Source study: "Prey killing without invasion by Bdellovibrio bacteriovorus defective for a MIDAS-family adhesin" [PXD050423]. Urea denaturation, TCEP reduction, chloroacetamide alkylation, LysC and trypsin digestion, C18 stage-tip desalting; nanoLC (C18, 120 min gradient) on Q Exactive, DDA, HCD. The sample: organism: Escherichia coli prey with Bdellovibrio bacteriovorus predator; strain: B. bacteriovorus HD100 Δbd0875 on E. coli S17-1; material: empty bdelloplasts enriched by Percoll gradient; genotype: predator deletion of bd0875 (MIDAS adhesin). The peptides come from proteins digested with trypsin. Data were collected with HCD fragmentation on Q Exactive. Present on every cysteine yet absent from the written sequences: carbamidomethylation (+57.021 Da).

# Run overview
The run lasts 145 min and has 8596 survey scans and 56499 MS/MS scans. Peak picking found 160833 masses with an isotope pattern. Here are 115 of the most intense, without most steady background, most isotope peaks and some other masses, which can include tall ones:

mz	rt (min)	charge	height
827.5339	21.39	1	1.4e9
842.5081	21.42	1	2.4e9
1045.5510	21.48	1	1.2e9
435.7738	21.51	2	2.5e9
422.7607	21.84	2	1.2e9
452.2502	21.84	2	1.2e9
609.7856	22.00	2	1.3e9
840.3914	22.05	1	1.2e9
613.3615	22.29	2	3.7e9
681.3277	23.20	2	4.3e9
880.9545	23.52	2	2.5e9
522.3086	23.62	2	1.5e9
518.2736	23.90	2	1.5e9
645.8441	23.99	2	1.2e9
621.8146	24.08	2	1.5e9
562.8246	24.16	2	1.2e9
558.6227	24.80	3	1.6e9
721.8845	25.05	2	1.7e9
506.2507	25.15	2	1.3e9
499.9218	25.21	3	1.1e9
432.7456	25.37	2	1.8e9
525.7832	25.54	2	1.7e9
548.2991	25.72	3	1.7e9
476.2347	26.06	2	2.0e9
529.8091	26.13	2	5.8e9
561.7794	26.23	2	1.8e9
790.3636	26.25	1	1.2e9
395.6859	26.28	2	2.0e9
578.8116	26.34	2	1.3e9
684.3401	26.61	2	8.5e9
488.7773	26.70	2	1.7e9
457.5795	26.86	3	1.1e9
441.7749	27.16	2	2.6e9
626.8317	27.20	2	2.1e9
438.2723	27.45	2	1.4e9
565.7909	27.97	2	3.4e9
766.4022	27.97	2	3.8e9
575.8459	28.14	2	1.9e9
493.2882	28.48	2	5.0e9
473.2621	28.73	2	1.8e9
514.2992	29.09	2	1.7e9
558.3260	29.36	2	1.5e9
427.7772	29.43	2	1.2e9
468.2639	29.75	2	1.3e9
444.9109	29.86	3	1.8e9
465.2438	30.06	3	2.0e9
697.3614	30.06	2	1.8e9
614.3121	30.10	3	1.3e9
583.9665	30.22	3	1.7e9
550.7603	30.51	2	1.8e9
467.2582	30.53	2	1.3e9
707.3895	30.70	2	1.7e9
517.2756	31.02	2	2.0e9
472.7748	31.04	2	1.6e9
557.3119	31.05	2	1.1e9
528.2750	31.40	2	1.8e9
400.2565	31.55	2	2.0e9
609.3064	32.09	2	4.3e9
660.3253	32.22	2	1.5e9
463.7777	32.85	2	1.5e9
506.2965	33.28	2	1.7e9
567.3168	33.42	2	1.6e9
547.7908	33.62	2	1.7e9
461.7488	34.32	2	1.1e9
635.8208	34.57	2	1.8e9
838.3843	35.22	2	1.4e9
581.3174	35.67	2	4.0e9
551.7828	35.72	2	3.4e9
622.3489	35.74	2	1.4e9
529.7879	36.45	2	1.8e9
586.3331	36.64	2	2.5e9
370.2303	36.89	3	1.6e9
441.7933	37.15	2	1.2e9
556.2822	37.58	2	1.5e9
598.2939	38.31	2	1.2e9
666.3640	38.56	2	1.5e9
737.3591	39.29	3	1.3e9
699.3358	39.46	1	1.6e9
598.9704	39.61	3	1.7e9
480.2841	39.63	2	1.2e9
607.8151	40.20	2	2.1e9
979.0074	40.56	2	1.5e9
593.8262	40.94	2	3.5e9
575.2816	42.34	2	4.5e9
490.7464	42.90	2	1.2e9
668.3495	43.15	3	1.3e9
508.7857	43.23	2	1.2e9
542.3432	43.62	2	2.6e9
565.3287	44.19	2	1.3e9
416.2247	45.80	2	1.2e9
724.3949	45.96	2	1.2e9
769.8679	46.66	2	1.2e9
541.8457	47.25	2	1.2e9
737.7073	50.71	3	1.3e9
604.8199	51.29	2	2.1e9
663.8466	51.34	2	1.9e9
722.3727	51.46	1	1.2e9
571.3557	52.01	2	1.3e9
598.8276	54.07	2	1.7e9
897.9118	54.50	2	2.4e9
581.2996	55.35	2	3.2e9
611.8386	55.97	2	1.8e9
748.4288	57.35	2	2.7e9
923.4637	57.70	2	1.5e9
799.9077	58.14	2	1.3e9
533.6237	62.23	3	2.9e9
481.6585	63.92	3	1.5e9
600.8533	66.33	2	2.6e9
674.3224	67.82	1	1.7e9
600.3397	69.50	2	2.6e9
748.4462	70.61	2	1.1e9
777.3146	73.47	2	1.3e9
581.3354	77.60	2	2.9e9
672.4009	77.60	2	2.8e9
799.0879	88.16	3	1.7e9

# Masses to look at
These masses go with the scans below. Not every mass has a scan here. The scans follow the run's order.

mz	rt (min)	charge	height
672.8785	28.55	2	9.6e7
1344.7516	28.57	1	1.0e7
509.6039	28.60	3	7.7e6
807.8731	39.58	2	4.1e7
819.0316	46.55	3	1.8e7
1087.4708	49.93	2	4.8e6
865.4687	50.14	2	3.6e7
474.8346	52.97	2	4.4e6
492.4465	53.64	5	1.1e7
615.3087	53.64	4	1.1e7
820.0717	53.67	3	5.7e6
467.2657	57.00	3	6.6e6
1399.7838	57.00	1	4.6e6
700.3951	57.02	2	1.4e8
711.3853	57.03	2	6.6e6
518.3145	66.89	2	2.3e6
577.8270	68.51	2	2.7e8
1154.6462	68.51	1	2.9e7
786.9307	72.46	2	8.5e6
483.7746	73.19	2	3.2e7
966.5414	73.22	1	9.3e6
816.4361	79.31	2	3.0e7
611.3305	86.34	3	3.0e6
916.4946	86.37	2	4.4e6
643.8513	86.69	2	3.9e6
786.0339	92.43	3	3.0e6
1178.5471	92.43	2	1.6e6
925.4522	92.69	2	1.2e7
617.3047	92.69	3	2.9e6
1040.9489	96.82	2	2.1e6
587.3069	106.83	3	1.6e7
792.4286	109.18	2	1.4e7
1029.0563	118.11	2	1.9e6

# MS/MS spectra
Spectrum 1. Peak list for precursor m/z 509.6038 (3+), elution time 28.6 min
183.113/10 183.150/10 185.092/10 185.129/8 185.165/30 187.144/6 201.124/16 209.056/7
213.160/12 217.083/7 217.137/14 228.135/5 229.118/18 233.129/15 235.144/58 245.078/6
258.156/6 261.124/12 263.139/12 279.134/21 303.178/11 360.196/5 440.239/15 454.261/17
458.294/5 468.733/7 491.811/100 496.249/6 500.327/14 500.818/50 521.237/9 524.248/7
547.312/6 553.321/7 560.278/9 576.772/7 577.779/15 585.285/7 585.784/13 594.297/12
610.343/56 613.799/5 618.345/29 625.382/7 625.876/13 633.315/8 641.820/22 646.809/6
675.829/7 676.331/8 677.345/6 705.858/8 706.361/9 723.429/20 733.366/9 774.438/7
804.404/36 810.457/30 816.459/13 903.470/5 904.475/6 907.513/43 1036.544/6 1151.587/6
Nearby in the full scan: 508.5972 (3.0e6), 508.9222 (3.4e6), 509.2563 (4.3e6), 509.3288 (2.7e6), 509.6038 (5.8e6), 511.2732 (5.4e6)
Fragment ions:
a2: 235.144
b2: 263.139
y2: 303.178
y3: 440.239
y8^2: 454.261
y4: 553.321
y5: 610.343
y6: 723.429
y7: 810.457
y8: 907.513
y9: 1036.544
y10: 1151.587
Rank 1: YVLDEPSIGLHQR 99%

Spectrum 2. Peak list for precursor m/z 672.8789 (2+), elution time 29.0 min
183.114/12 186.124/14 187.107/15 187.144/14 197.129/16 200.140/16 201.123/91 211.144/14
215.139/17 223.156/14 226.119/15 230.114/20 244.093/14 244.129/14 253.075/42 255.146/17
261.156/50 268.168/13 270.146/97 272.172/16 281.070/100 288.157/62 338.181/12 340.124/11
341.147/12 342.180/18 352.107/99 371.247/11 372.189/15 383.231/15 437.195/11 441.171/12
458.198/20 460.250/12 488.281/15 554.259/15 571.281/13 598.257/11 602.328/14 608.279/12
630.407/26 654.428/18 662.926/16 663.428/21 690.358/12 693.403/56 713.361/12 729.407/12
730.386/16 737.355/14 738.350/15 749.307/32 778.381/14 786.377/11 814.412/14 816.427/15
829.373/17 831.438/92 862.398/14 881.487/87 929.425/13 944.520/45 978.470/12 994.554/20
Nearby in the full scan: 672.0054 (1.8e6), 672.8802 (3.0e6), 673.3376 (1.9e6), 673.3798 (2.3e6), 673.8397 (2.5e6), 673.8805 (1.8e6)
Fragment ions:
b2-H2O: 183.114
b2: 201.123
y2-NH3: 244.129
y2: 261.156
b3-H2O: 270.146
b3: 288.157
internal-NNI: 342.180
b4-H2O: 383.231
internal-TQNN: 458.198
y4: 488.281
y5: 602.328
y6-NH3: 713.361
y6: 730.386
y7-NH3: 814.412
y7: 831.438
y8: 944.520
Rank 1: SLSLITQNNINK 99%

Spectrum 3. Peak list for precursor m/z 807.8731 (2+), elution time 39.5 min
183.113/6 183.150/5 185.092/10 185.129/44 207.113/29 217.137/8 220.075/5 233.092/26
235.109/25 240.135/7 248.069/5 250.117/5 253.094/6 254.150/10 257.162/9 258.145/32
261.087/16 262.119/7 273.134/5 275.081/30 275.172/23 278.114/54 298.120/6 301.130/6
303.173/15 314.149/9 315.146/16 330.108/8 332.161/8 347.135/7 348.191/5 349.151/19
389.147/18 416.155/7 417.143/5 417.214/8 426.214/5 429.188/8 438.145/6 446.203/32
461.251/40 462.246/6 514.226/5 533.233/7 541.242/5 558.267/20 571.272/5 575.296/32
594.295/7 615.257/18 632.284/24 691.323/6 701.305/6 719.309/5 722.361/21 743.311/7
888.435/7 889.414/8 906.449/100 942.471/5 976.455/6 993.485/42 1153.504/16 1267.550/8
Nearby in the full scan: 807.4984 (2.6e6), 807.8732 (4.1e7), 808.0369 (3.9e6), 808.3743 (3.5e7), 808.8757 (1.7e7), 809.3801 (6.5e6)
Fragment ions:
internal-SP: 185.092
b2: 185.129
internal-AY-CO: 207.113
internal-CS-CO: 220.075
internal-AY: 235.109
internal-CS: 248.069
internal-YN-CO: 250.117
y2-H2O: 257.162
y2-NH3: 258.145
internal-FN: 262.119
internal-NW-CO: 273.134
internal-NC: 275.081
y2: 275.172
internal-YN: 278.114
internal-NW: 301.130
internal-PSF-H2O: 314.149
internal-WQ: 315.146
internal-PSF: 332.161
b3: 348.191
internal-AYN: 349.151
internal-NWQ: 429.188
internal-YNC: 438.145
internal-PSFN: 446.203
y3: 461.251
y4-NH3: 558.267
y4: 575.296
internal-PSFNW: 632.284
y5: 722.361
y7-H2O: 888.435
y7-NH3: 889.414
y7: 906.449
y8-NH3: 976.455
y8: 993.485
y9: 1153.504
y10: 1267.550
Rank 1: LAYNCSPSFNWQK 99%

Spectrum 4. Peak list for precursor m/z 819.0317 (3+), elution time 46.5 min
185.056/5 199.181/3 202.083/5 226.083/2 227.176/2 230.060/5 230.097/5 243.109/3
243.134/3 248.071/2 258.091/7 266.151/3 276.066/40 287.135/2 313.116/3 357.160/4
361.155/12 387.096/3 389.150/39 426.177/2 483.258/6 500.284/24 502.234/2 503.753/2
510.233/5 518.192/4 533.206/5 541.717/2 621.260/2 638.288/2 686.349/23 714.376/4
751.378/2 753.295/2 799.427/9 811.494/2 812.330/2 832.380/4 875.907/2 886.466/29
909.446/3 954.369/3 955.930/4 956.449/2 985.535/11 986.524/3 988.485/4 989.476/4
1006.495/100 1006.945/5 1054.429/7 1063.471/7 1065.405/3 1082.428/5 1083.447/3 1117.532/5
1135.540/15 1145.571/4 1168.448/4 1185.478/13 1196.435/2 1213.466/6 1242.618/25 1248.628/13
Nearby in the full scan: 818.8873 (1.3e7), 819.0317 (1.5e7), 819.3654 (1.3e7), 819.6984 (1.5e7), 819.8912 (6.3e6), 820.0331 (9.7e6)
Fragment ions: no ion series assigned
Rank 1: no confident match

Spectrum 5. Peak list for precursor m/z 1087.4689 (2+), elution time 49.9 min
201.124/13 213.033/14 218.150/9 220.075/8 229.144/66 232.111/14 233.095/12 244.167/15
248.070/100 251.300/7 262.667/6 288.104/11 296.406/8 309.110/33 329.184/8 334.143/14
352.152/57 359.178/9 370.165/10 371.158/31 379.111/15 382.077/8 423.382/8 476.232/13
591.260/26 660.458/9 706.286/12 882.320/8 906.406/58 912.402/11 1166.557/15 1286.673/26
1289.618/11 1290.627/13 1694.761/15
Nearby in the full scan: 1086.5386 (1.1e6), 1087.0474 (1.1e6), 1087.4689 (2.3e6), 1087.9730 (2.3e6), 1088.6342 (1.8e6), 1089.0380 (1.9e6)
Fragment ions:
y2-NH3: 201.124
y2: 218.150
a2: 220.075
internal-MT: 233.095
b2: 248.070
y3-H2O: 329.184
internal-PASD: 371.158
b3: 379.111
y4: 476.232
y5: 591.260
y6: 706.286
y8: 906.406
y10: 1166.557
y16: 1694.761
Rank 1: SCMTPASDGTFISIDDEEAK 90%

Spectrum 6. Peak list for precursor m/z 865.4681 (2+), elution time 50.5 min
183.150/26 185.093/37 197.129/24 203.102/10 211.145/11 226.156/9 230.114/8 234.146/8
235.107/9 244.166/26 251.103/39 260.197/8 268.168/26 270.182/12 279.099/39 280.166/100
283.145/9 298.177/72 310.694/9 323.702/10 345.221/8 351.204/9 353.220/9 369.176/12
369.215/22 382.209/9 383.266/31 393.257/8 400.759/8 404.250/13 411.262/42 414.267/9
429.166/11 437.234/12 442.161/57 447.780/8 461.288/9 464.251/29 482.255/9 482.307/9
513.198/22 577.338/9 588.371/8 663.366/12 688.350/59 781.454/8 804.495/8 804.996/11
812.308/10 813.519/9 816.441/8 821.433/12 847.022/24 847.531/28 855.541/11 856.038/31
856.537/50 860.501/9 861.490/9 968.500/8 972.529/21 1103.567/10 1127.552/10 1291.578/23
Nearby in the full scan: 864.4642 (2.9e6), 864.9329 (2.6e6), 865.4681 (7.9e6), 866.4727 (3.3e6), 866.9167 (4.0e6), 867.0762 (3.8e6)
Fragment ions: no ion series assigned
Rank 1: not identified

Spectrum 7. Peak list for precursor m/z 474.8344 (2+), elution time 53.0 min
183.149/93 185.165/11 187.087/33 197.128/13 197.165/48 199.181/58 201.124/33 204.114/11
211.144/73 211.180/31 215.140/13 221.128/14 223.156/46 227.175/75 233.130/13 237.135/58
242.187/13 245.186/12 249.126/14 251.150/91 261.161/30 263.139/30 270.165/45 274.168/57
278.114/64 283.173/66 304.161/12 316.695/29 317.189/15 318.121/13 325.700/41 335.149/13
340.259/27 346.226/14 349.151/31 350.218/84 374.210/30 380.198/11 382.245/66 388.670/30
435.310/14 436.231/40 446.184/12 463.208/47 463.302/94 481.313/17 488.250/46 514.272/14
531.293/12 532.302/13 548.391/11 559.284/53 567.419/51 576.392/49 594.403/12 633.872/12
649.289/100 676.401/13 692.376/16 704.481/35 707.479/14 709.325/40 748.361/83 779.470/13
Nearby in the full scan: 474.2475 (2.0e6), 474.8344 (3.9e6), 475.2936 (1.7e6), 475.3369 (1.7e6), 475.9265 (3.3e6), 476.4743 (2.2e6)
Fragment ions:
y2-H2O: 227.175
b2: 242.187
y2: 245.186
y3: 382.245
y4-H2O: 463.302
y4: 481.313
b5: 567.419
y5: 594.403
b6: 704.481
y6: 707.479
Rank 1: KLIIVHLL 70%

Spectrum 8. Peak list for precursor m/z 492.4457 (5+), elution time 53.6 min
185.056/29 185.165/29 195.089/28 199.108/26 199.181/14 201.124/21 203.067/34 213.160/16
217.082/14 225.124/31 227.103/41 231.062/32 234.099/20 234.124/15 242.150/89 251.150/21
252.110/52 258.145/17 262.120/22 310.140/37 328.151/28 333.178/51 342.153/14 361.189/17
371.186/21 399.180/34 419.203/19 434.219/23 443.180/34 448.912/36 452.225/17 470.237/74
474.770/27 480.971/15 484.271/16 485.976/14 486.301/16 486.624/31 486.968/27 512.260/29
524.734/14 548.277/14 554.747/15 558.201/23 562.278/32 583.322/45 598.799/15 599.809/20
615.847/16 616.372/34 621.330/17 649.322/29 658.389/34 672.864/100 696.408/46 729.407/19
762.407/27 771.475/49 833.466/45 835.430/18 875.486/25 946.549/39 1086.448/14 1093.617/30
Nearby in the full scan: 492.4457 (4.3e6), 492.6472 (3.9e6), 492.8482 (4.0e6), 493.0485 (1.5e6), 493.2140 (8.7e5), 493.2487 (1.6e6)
Fragment ions:
b2-NH3: 225.124
b2: 242.150
internal-GGH: 252.110
y2-H2O: 258.145
internal-PET-H2O: 310.140
internal-PET: 328.151
y3: 333.178
internal-GGHF: 399.180
internal-PETD: 443.180
y12^3: 448.912
y4-H2O: 452.225
y4: 470.237
y5: 583.322
y10^2: 615.847
y12^2: 672.864
y6: 696.408
y13^2: 729.407
y7: 833.466
y8: 946.549
y9: 1093.617
Rank 1: IQPETDDDSIGGHFLHLLHGEK 99%

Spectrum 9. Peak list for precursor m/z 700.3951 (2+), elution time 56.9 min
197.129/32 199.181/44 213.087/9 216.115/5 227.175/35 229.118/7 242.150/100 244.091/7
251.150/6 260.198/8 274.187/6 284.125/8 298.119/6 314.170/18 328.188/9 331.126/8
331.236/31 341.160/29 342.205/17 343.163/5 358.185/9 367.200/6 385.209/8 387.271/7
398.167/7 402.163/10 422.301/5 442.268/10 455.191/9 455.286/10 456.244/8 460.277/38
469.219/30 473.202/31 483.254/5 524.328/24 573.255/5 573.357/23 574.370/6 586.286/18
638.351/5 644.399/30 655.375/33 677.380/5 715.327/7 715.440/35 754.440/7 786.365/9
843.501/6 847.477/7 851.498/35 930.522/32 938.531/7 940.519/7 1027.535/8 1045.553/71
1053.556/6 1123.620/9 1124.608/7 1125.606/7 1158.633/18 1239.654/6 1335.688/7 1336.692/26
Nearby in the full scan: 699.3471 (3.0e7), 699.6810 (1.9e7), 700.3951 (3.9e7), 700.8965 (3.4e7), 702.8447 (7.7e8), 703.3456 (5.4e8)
Fragment ions:
b3: 242.150
y2: 260.198
internal-AIE: 314.170
internal-DSQ: 331.126
y3: 331.236
internal-LID: 342.205
internal-AAIE: 385.209
internal-DSQA: 402.163
y4-H2O: 442.268
y4: 460.277
y5: 573.357
y6: 644.399
y7: 715.440
y8: 843.501
y9: 930.522
b10: 940.519
y10-H2O: 1027.535
y10: 1045.553
y11: 1158.633
Rank 1: GALIDSQAAIEALK 99%
Probably co-isolated: GAYPGWQPDANSPVMHLVR (3+, m/z 699.01): y2 274.187, y3 387.271, y4 524.328, y5 655.375, y6 754.440, y7 851.498, y8 938.531, y12 1335.688

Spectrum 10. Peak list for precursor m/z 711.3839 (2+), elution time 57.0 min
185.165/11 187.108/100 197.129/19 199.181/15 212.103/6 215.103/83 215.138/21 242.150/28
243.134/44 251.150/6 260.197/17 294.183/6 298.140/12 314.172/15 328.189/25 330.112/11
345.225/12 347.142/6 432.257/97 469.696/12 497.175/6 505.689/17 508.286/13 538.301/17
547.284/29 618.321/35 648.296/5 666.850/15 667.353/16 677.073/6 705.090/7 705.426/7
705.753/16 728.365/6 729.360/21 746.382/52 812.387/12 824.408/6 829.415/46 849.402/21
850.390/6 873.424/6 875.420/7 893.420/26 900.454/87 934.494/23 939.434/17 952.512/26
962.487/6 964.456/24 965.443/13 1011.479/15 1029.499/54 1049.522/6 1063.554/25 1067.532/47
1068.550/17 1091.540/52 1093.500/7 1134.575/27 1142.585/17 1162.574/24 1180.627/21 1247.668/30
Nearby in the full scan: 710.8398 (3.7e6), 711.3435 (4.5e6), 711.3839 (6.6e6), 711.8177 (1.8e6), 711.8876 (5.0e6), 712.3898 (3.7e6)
Fragment ions:
b3: 242.150
y2: 260.197
b9: 849.402
a10: 934.494
b10: 962.487
y10-H2O: 1049.522
y10: 1067.532
b11: 1091.540
a12: 1134.575
b12: 1162.574
y11: 1180.627
Rank 1: GALIDSQAAIEALK with a sodium ion in place of a proton (+21.982 Da); the site is not settled 35%

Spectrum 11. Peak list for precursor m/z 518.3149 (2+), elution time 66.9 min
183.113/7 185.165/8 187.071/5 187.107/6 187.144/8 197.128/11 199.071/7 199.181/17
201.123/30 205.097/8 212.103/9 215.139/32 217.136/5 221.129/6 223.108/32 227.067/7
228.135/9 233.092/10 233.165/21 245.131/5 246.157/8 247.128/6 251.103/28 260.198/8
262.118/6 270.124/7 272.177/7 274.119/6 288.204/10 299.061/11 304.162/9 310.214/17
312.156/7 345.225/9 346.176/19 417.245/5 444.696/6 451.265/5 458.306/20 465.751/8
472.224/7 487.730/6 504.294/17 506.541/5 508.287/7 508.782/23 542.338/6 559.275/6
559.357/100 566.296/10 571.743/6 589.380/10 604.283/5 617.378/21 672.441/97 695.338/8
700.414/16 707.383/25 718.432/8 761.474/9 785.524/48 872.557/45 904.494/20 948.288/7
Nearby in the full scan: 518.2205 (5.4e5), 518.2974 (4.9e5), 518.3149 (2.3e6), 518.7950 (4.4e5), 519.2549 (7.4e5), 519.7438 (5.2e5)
Fragment ions:
internal-SI-H2O: 183.113
internal-LT-CO: 187.144
internal-LT-H2O: 197.128
internal-SI: 201.123
internal-LT: 215.139
a2: 223.108
b2-H2O: 233.092
y2: 246.157
b2: 251.103
y3: 345.225
b3-H2O: 346.176
y4: 458.306
y5: 559.357
y6: 672.441
y7: 785.524
y8: 872.557
Rank 1: YSILTLVAR 99%

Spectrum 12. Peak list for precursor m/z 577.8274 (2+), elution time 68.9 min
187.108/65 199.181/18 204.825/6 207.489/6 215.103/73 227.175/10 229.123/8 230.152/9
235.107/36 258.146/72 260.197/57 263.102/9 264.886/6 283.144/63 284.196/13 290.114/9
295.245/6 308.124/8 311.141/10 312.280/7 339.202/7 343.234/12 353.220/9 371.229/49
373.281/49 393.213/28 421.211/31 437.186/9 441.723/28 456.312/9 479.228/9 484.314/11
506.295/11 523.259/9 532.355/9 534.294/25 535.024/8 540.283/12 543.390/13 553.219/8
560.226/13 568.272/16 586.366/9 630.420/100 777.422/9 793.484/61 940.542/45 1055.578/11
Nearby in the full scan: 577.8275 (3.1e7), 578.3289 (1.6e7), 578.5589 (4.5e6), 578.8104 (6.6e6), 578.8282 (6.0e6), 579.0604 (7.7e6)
Fragment ions:
a2: 187.108
internal-II-CO: 199.181
b2: 215.103
internal-II: 227.175
internal-DF-CO: 235.107
internal-SGI: 258.146
y2: 260.197
internal-DF: 263.102
internal-FY-CO: 283.144
internal-GII: 284.196
internal-YSG-H2O: 290.114
internal-YSG: 308.124
internal-FY: 311.141
internal-SGII: 371.229
y3: 373.281
internal-YSGI: 421.211
y5: 543.390
y6: 630.420
y7: 793.484
y9: 1055.578
Rank 1: VDFYSGIILK 99%

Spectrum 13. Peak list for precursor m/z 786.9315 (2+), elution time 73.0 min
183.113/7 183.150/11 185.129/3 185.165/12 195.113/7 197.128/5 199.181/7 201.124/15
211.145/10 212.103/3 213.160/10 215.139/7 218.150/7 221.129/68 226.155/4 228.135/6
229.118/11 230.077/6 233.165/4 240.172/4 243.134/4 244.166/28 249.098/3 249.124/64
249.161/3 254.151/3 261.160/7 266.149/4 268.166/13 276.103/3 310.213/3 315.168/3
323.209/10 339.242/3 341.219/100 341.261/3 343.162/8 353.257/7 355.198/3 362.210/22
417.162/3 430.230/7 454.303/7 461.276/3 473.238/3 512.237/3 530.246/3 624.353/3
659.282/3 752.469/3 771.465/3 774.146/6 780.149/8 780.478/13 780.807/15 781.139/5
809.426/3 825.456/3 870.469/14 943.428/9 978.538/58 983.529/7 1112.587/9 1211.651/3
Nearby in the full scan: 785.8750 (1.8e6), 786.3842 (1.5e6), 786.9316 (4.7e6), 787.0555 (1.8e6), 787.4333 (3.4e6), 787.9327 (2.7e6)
Fragment ions:
internal-LP-CO: 183.150
internal-LV-CO: 185.165
internal-PP: 195.113
internal-VE-CO: 201.124
internal-LP: 211.145
internal-LV: 213.160
internal-EI-CO: 215.139
a2: 221.129
y2-H2O: 226.155
internal-VE: 229.118
internal-FL-CO: 233.165
internal-EI: 243.134
y2: 244.166
b2: 249.124
internal-FL: 261.160
y3-H2O: 323.209
y3: 341.219
b3: 362.210
internal-GTEE: 417.162
y4: 454.303
b4: 461.276
y10: 1112.587
y11: 1211.651
Rank 1: TFLVEIGTEELPPK 99%

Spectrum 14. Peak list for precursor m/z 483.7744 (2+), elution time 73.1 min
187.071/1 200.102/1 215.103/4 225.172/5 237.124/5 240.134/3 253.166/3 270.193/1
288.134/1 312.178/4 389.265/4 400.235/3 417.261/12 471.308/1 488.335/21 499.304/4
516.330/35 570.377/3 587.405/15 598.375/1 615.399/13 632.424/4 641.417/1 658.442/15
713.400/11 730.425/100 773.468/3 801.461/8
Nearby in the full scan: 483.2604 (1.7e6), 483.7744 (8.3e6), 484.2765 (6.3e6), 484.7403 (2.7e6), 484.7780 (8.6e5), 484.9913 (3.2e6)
Fragment ions:
internal-DA: 187.071
internal-VD: 215.103
y2: 237.124
b2-NH3: 253.166
b2: 270.193
a3: 389.265
b3-NH3: 400.235
b3: 417.261
a4: 488.335
b4-NH3: 499.304
b4: 516.330
a5: 587.405
b5-NH3: 598.375
b5: 615.399
b6-NH3: 713.400
b6: 730.425
a7: 773.468
b7: 801.461
Rank 1: RLFVVDAF 99%

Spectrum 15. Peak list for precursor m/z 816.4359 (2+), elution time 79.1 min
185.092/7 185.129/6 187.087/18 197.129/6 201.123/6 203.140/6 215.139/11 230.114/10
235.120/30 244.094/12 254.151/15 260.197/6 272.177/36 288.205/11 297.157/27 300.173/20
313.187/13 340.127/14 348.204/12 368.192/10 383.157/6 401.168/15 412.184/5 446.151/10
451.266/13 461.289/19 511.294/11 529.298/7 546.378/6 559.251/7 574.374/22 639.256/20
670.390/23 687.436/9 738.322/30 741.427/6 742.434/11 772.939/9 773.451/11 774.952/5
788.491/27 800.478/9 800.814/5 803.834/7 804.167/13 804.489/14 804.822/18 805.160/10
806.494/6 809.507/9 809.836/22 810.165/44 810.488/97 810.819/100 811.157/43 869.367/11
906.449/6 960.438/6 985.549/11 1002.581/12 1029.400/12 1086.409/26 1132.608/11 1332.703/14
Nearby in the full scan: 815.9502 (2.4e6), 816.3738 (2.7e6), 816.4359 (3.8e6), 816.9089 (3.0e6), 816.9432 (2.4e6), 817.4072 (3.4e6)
Fragment ions:
y2: 260.197
a2: 272.177
b2: 300.173
y7: 687.436
y8: 788.491
y10-NH3: 985.549
y10: 1002.581
y13: 1332.703
Rank 1: LWSDQDVTTAAALLK 90%

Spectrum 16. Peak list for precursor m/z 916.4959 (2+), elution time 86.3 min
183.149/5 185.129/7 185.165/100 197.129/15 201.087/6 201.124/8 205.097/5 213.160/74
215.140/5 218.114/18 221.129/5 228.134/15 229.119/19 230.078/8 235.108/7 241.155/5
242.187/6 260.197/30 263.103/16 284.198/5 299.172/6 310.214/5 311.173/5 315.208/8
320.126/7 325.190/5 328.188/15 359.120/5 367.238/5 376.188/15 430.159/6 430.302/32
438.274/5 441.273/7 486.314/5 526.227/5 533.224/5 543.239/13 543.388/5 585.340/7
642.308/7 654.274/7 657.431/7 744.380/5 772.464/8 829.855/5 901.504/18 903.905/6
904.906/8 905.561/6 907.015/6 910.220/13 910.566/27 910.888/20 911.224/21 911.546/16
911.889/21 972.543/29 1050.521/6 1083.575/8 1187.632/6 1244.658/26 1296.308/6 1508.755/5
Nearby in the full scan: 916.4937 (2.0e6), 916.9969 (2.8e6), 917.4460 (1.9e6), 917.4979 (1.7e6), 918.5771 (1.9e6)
Fragment ions:
internal-IA: 185.129
a2: 185.165
internal-AE: 201.087
internal-LD-CO: 201.124
internal-FG: 205.097
b2: 213.160
internal-NI: 228.134
internal-LD: 229.119
internal-DN: 230.078
internal-DF-CO: 235.108
y2-H2O: 242.187
y2: 260.197
internal-DF: 263.103
internal-IAV: 284.198
internal-NIA: 299.172
internal-DFG: 320.126
internal-VLD: 328.188
internal-EDN: 359.120
internal-LDF: 376.188
internal-AEDN: 430.159
y4: 430.302
b4: 441.273
y5: 543.388
y6: 657.431
y7: 772.464
y8: 901.504
y9: 972.543
y10-NH3: 1083.575
y11: 1187.632
y12: 1244.658
Rank 1: LVLDFGSQAEDNIAVLK 99%

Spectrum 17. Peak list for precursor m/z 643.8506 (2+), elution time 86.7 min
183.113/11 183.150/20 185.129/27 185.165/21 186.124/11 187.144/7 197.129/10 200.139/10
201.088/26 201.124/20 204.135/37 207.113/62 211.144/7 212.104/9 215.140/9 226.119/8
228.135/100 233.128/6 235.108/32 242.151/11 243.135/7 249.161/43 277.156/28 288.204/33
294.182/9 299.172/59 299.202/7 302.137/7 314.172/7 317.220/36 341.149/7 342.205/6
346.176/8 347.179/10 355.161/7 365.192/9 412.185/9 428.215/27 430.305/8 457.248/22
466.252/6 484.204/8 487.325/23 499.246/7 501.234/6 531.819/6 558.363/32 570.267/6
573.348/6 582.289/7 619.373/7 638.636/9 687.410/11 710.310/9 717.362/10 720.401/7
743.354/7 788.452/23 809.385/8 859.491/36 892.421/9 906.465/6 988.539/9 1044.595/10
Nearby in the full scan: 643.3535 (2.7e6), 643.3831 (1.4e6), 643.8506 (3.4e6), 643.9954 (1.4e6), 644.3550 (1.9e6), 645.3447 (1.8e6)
Fragment ions:
internal-IA: 185.129
y2-H2O: 186.124
a2: 200.139
internal-AE: 201.088
y2: 204.135
b2: 228.135
internal-AGL: 242.151
b3: 299.172
internal-EAT: 302.137
internal-IAE: 314.172
y3: 317.220
b4: 428.215
y4: 430.305
y5: 487.325
b5: 499.246
y6: 558.363
b6-H2O: 582.289
y7: 687.410
y8: 788.452
y9: 859.491
y10: 988.539
Rank 1: (carb)-AIAEATEAGLLGK 85%

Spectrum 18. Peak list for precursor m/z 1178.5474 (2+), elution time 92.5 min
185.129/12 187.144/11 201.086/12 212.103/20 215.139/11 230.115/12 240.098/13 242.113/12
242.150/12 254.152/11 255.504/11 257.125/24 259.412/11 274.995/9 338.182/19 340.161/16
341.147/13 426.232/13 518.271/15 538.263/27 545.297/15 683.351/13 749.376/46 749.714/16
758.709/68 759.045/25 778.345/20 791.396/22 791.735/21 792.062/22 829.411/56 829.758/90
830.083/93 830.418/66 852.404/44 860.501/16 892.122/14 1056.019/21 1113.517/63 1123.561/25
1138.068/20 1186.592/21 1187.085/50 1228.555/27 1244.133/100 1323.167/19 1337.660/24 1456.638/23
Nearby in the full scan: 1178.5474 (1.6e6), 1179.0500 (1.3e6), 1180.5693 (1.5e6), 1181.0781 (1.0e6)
Fragment ions:
b3-H2O: 242.113
y2: 338.182
y4: 538.263
b7-H2O: 683.351
b8: 829.411
y6: 852.404
y8: 1113.517
y9: 1228.555
y11: 1456.638
Rank 1: TSAEALQQAIDDNFWQAEYR 90%

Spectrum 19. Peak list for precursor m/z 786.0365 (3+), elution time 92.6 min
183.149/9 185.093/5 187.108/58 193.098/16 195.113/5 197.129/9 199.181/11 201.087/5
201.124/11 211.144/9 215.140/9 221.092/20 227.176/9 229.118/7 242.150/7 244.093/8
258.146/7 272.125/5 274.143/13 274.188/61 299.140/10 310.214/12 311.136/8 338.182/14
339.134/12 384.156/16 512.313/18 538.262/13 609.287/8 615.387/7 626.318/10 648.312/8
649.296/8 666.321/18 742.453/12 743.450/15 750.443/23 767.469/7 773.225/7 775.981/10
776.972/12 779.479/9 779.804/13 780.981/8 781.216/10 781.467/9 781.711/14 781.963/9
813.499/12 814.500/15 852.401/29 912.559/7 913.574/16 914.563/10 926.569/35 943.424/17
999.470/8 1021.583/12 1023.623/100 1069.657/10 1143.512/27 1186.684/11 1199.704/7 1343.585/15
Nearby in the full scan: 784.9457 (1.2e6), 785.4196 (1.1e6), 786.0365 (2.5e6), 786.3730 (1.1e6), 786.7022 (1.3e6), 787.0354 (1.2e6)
The same neutral mass as scan 18, in a different charge state and at about the same time. Shared peaks include that scan's y2, y4 and y6.
Fragment ions:
y2: 338.182
y4: 538.262
y5-H2O: 648.312
y5-NH3: 649.296
y5: 666.321
y6: 852.401
y7: 999.470
Rank 1: TSAEALQQAIDDNFWQAEYR 90%
Probably co-isolated: GYYYPPTLLLDVR (2+, m/z 785.42): b2 221.092, y2 274.188, b3 384.156, y5 615.387, y8 926.569, y9 1023.623, y10 1186.684

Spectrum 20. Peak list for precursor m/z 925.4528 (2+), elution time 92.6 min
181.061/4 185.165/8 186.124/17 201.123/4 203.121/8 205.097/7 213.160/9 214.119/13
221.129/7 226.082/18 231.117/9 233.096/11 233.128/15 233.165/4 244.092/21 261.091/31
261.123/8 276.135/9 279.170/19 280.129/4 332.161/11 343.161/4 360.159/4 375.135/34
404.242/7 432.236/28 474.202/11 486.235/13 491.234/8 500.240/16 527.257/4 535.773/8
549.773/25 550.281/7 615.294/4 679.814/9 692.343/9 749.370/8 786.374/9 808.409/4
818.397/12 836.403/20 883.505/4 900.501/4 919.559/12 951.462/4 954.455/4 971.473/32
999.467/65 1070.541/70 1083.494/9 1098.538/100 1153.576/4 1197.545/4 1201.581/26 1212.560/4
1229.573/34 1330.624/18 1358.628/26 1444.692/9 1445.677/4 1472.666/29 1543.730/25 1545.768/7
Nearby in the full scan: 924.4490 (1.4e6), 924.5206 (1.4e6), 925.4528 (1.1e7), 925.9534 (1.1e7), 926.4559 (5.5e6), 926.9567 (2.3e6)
Fragment ions:
internal-VL-CO: 185.165
internal-NV-CO: 186.124
internal-VM-CO: 203.121
internal-VL: 213.160
internal-NV: 214.119
internal-EN-H2O: 226.082
internal-VM: 231.117
internal-ME-CO: 233.096
internal-PY-CO: 233.128
internal-EN: 244.092
internal-ME: 261.091
internal-PY: 261.123
b2: 276.135
y2: 279.170
internal-ENV: 343.161
internal-VME: 360.159
internal-MEN: 375.135
a3: 404.242
b3: 432.236
internal-VMEN: 474.202
b8-H2O^2: 491.234
b8^2: 500.240
b9^2: 549.773
b10^2: 615.294
b11^2: 679.814
b5: 692.343
b6: 749.370
b13^2: 786.374
a7: 808.409
b7-H2O: 818.397
b7: 836.403
a8: 971.473
b8: 999.467
a9: 1070.541
b9: 1098.538
a10: 1201.581
b10-NH3: 1212.560
b10: 1229.573
a11: 1330.624
b11: 1358.628
b12: 1472.666
Rank 1: FQRPYGSYVMENVLF 99%

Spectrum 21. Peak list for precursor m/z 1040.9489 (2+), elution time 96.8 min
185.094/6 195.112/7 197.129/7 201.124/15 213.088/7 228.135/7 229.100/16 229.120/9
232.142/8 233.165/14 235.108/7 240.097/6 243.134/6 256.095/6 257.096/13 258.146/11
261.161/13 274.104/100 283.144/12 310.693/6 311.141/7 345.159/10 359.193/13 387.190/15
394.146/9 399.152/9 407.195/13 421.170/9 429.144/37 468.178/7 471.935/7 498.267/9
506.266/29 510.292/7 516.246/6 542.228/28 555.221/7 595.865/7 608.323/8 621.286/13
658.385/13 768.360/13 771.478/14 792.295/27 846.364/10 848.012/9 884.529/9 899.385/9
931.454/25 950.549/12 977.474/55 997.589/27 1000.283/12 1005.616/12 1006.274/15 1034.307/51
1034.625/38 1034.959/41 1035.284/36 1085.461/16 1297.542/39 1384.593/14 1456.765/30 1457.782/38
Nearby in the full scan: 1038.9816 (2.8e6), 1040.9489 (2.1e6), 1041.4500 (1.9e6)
Fragment ions:
b3-H2O: 256.095
y2-H2O: 258.146
b3: 274.104
a4: 359.193
b4: 387.190
internal-PDGE: 399.152
y3: 407.195
y4: 506.266
b5-H2O: 516.246
y5: 621.286
y6: 768.360
y7: 899.385
y9: 1085.461
y11: 1297.542
y12: 1384.593
Rank 1: SADLFYSPDGEMFDVMEK 99%

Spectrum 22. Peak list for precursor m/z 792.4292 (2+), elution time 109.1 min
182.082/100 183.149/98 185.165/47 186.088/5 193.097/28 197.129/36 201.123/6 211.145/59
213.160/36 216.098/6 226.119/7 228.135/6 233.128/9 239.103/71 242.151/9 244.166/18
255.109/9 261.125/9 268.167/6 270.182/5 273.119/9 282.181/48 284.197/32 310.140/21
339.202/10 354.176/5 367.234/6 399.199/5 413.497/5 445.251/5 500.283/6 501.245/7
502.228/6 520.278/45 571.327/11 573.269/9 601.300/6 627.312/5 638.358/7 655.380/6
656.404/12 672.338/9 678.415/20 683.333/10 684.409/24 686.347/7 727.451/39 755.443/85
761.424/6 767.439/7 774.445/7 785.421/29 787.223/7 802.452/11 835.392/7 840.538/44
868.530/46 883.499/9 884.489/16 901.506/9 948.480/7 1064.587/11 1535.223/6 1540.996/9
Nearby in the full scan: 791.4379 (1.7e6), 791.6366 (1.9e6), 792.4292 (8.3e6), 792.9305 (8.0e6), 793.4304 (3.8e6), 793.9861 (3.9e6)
Fragment ions:
y1: 182.082
a2: 185.165
b2: 213.160
internal-AVG: 228.135
y2: 239.103
internal-IAG: 242.151
internal-GNT-H2O: 255.109
internal-VAV: 270.182
internal-GNT: 273.119
internal-PIA: 282.181
b3: 284.197
y3: 310.140
internal-PIAG: 339.202
y5: 520.278
b7-NH3: 638.358
b7: 655.380
y6: 683.333
b8-NH3: 785.421
b8: 802.452
b9-H2O: 883.499
b9-NH3: 884.489
b9: 901.506
b10: 1064.587
Rank 1: LVAVGNTFVYPIAGY 99%

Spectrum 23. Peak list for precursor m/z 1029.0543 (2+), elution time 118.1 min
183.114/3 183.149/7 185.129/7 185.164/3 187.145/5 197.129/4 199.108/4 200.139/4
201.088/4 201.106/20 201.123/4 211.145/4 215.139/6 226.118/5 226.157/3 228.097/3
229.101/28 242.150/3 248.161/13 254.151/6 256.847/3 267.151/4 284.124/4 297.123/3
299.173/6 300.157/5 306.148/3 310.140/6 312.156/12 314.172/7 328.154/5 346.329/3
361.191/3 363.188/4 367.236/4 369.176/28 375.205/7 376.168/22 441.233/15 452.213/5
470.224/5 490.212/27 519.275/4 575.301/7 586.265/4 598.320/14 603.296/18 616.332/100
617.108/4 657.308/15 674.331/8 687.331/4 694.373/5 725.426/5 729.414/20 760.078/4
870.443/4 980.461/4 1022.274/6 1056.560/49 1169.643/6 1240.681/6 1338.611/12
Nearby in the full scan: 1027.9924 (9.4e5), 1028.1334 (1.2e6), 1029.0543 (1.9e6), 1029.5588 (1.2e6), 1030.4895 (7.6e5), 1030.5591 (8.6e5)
Fragment ions:
a2: 187.145
b2-H2O: 197.129
b2: 215.139
y2: 248.161
internal-PGV: 254.151
internal-NLA: 299.173
internal-PTE-H2O: 310.140
internal-PTE: 328.154
y3: 363.188
internal-LPGV: 367.236
internal-PGVD: 369.176
internal-FNL: 375.205
internal-PMF: 376.168
internal-IPTE: 441.233
internal-PGVDT: 470.224
internal-PMFN: 490.212
y5: 519.275
y6-H2O: 598.320
internal-PMFNL: 603.296
y6: 616.332
internal-PMFNLA: 674.331
y7: 729.414
y10: 1056.560
y11: 1169.643
y12: 1240.681
Rank 1: TLPMFNLAIPTELPGVDTK 99%

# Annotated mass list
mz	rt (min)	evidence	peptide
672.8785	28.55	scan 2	SLSLITQNNINK
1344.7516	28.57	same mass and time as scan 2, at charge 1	SLSLITQNNINK
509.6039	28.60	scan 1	YVLDEPSIGLHQR
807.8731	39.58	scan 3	LAYNCSPSFNWQK
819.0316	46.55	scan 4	unlabelled
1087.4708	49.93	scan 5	SCMTPASDGTFISIDDEEAK
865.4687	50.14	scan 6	unlabelled
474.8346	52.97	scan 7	KLIIVHLL (uncertain)
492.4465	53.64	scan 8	IQPETDDDSIGGHFLHLLHGEK
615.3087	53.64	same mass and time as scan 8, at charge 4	IQPETDDDSIGGHFLHLLHGEK
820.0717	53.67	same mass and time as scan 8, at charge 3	IQPETDDDSIGGHFLHLLHGEK
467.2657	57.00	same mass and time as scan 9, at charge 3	GALIDSQAAIEALK
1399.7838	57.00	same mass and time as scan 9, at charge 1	GALIDSQAAIEALK
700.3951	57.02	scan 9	GALIDSQAAIEALK
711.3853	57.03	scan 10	GALIDSQAAIEALK with a sodium ion in place of a proton (+21.982 Da) (unlocalised) (only a guess)
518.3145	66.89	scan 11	YSILTLVAR
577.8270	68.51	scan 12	VDFYSGIILK
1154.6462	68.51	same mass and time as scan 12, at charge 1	VDFYSGIILK
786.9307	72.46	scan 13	TFLVEIGTEELPPK
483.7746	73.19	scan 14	RLFVVDAF
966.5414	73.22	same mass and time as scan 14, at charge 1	RLFVVDAF
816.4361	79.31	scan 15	LWSDQDVTTAAALLK
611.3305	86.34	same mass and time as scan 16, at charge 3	LVLDFGSQAEDNIAVLK
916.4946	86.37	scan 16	LVLDFGSQAEDNIAVLK
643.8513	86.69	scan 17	(carb)-AIAEATEAGLLGK
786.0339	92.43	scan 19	TSAEALQQAIDDNFWQAEYR
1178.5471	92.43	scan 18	TSAEALQQAIDDNFWQAEYR
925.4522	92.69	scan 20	FQRPYGSYVMENVLF
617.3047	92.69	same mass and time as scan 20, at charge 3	FQRPYGSYVMENVLF
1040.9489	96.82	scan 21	SADLFYSPDGEMFDVMEK
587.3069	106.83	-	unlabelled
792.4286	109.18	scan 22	LVAVGNTFVYPIAGY
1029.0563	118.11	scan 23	TLPMFNLAIPTELPGVDTK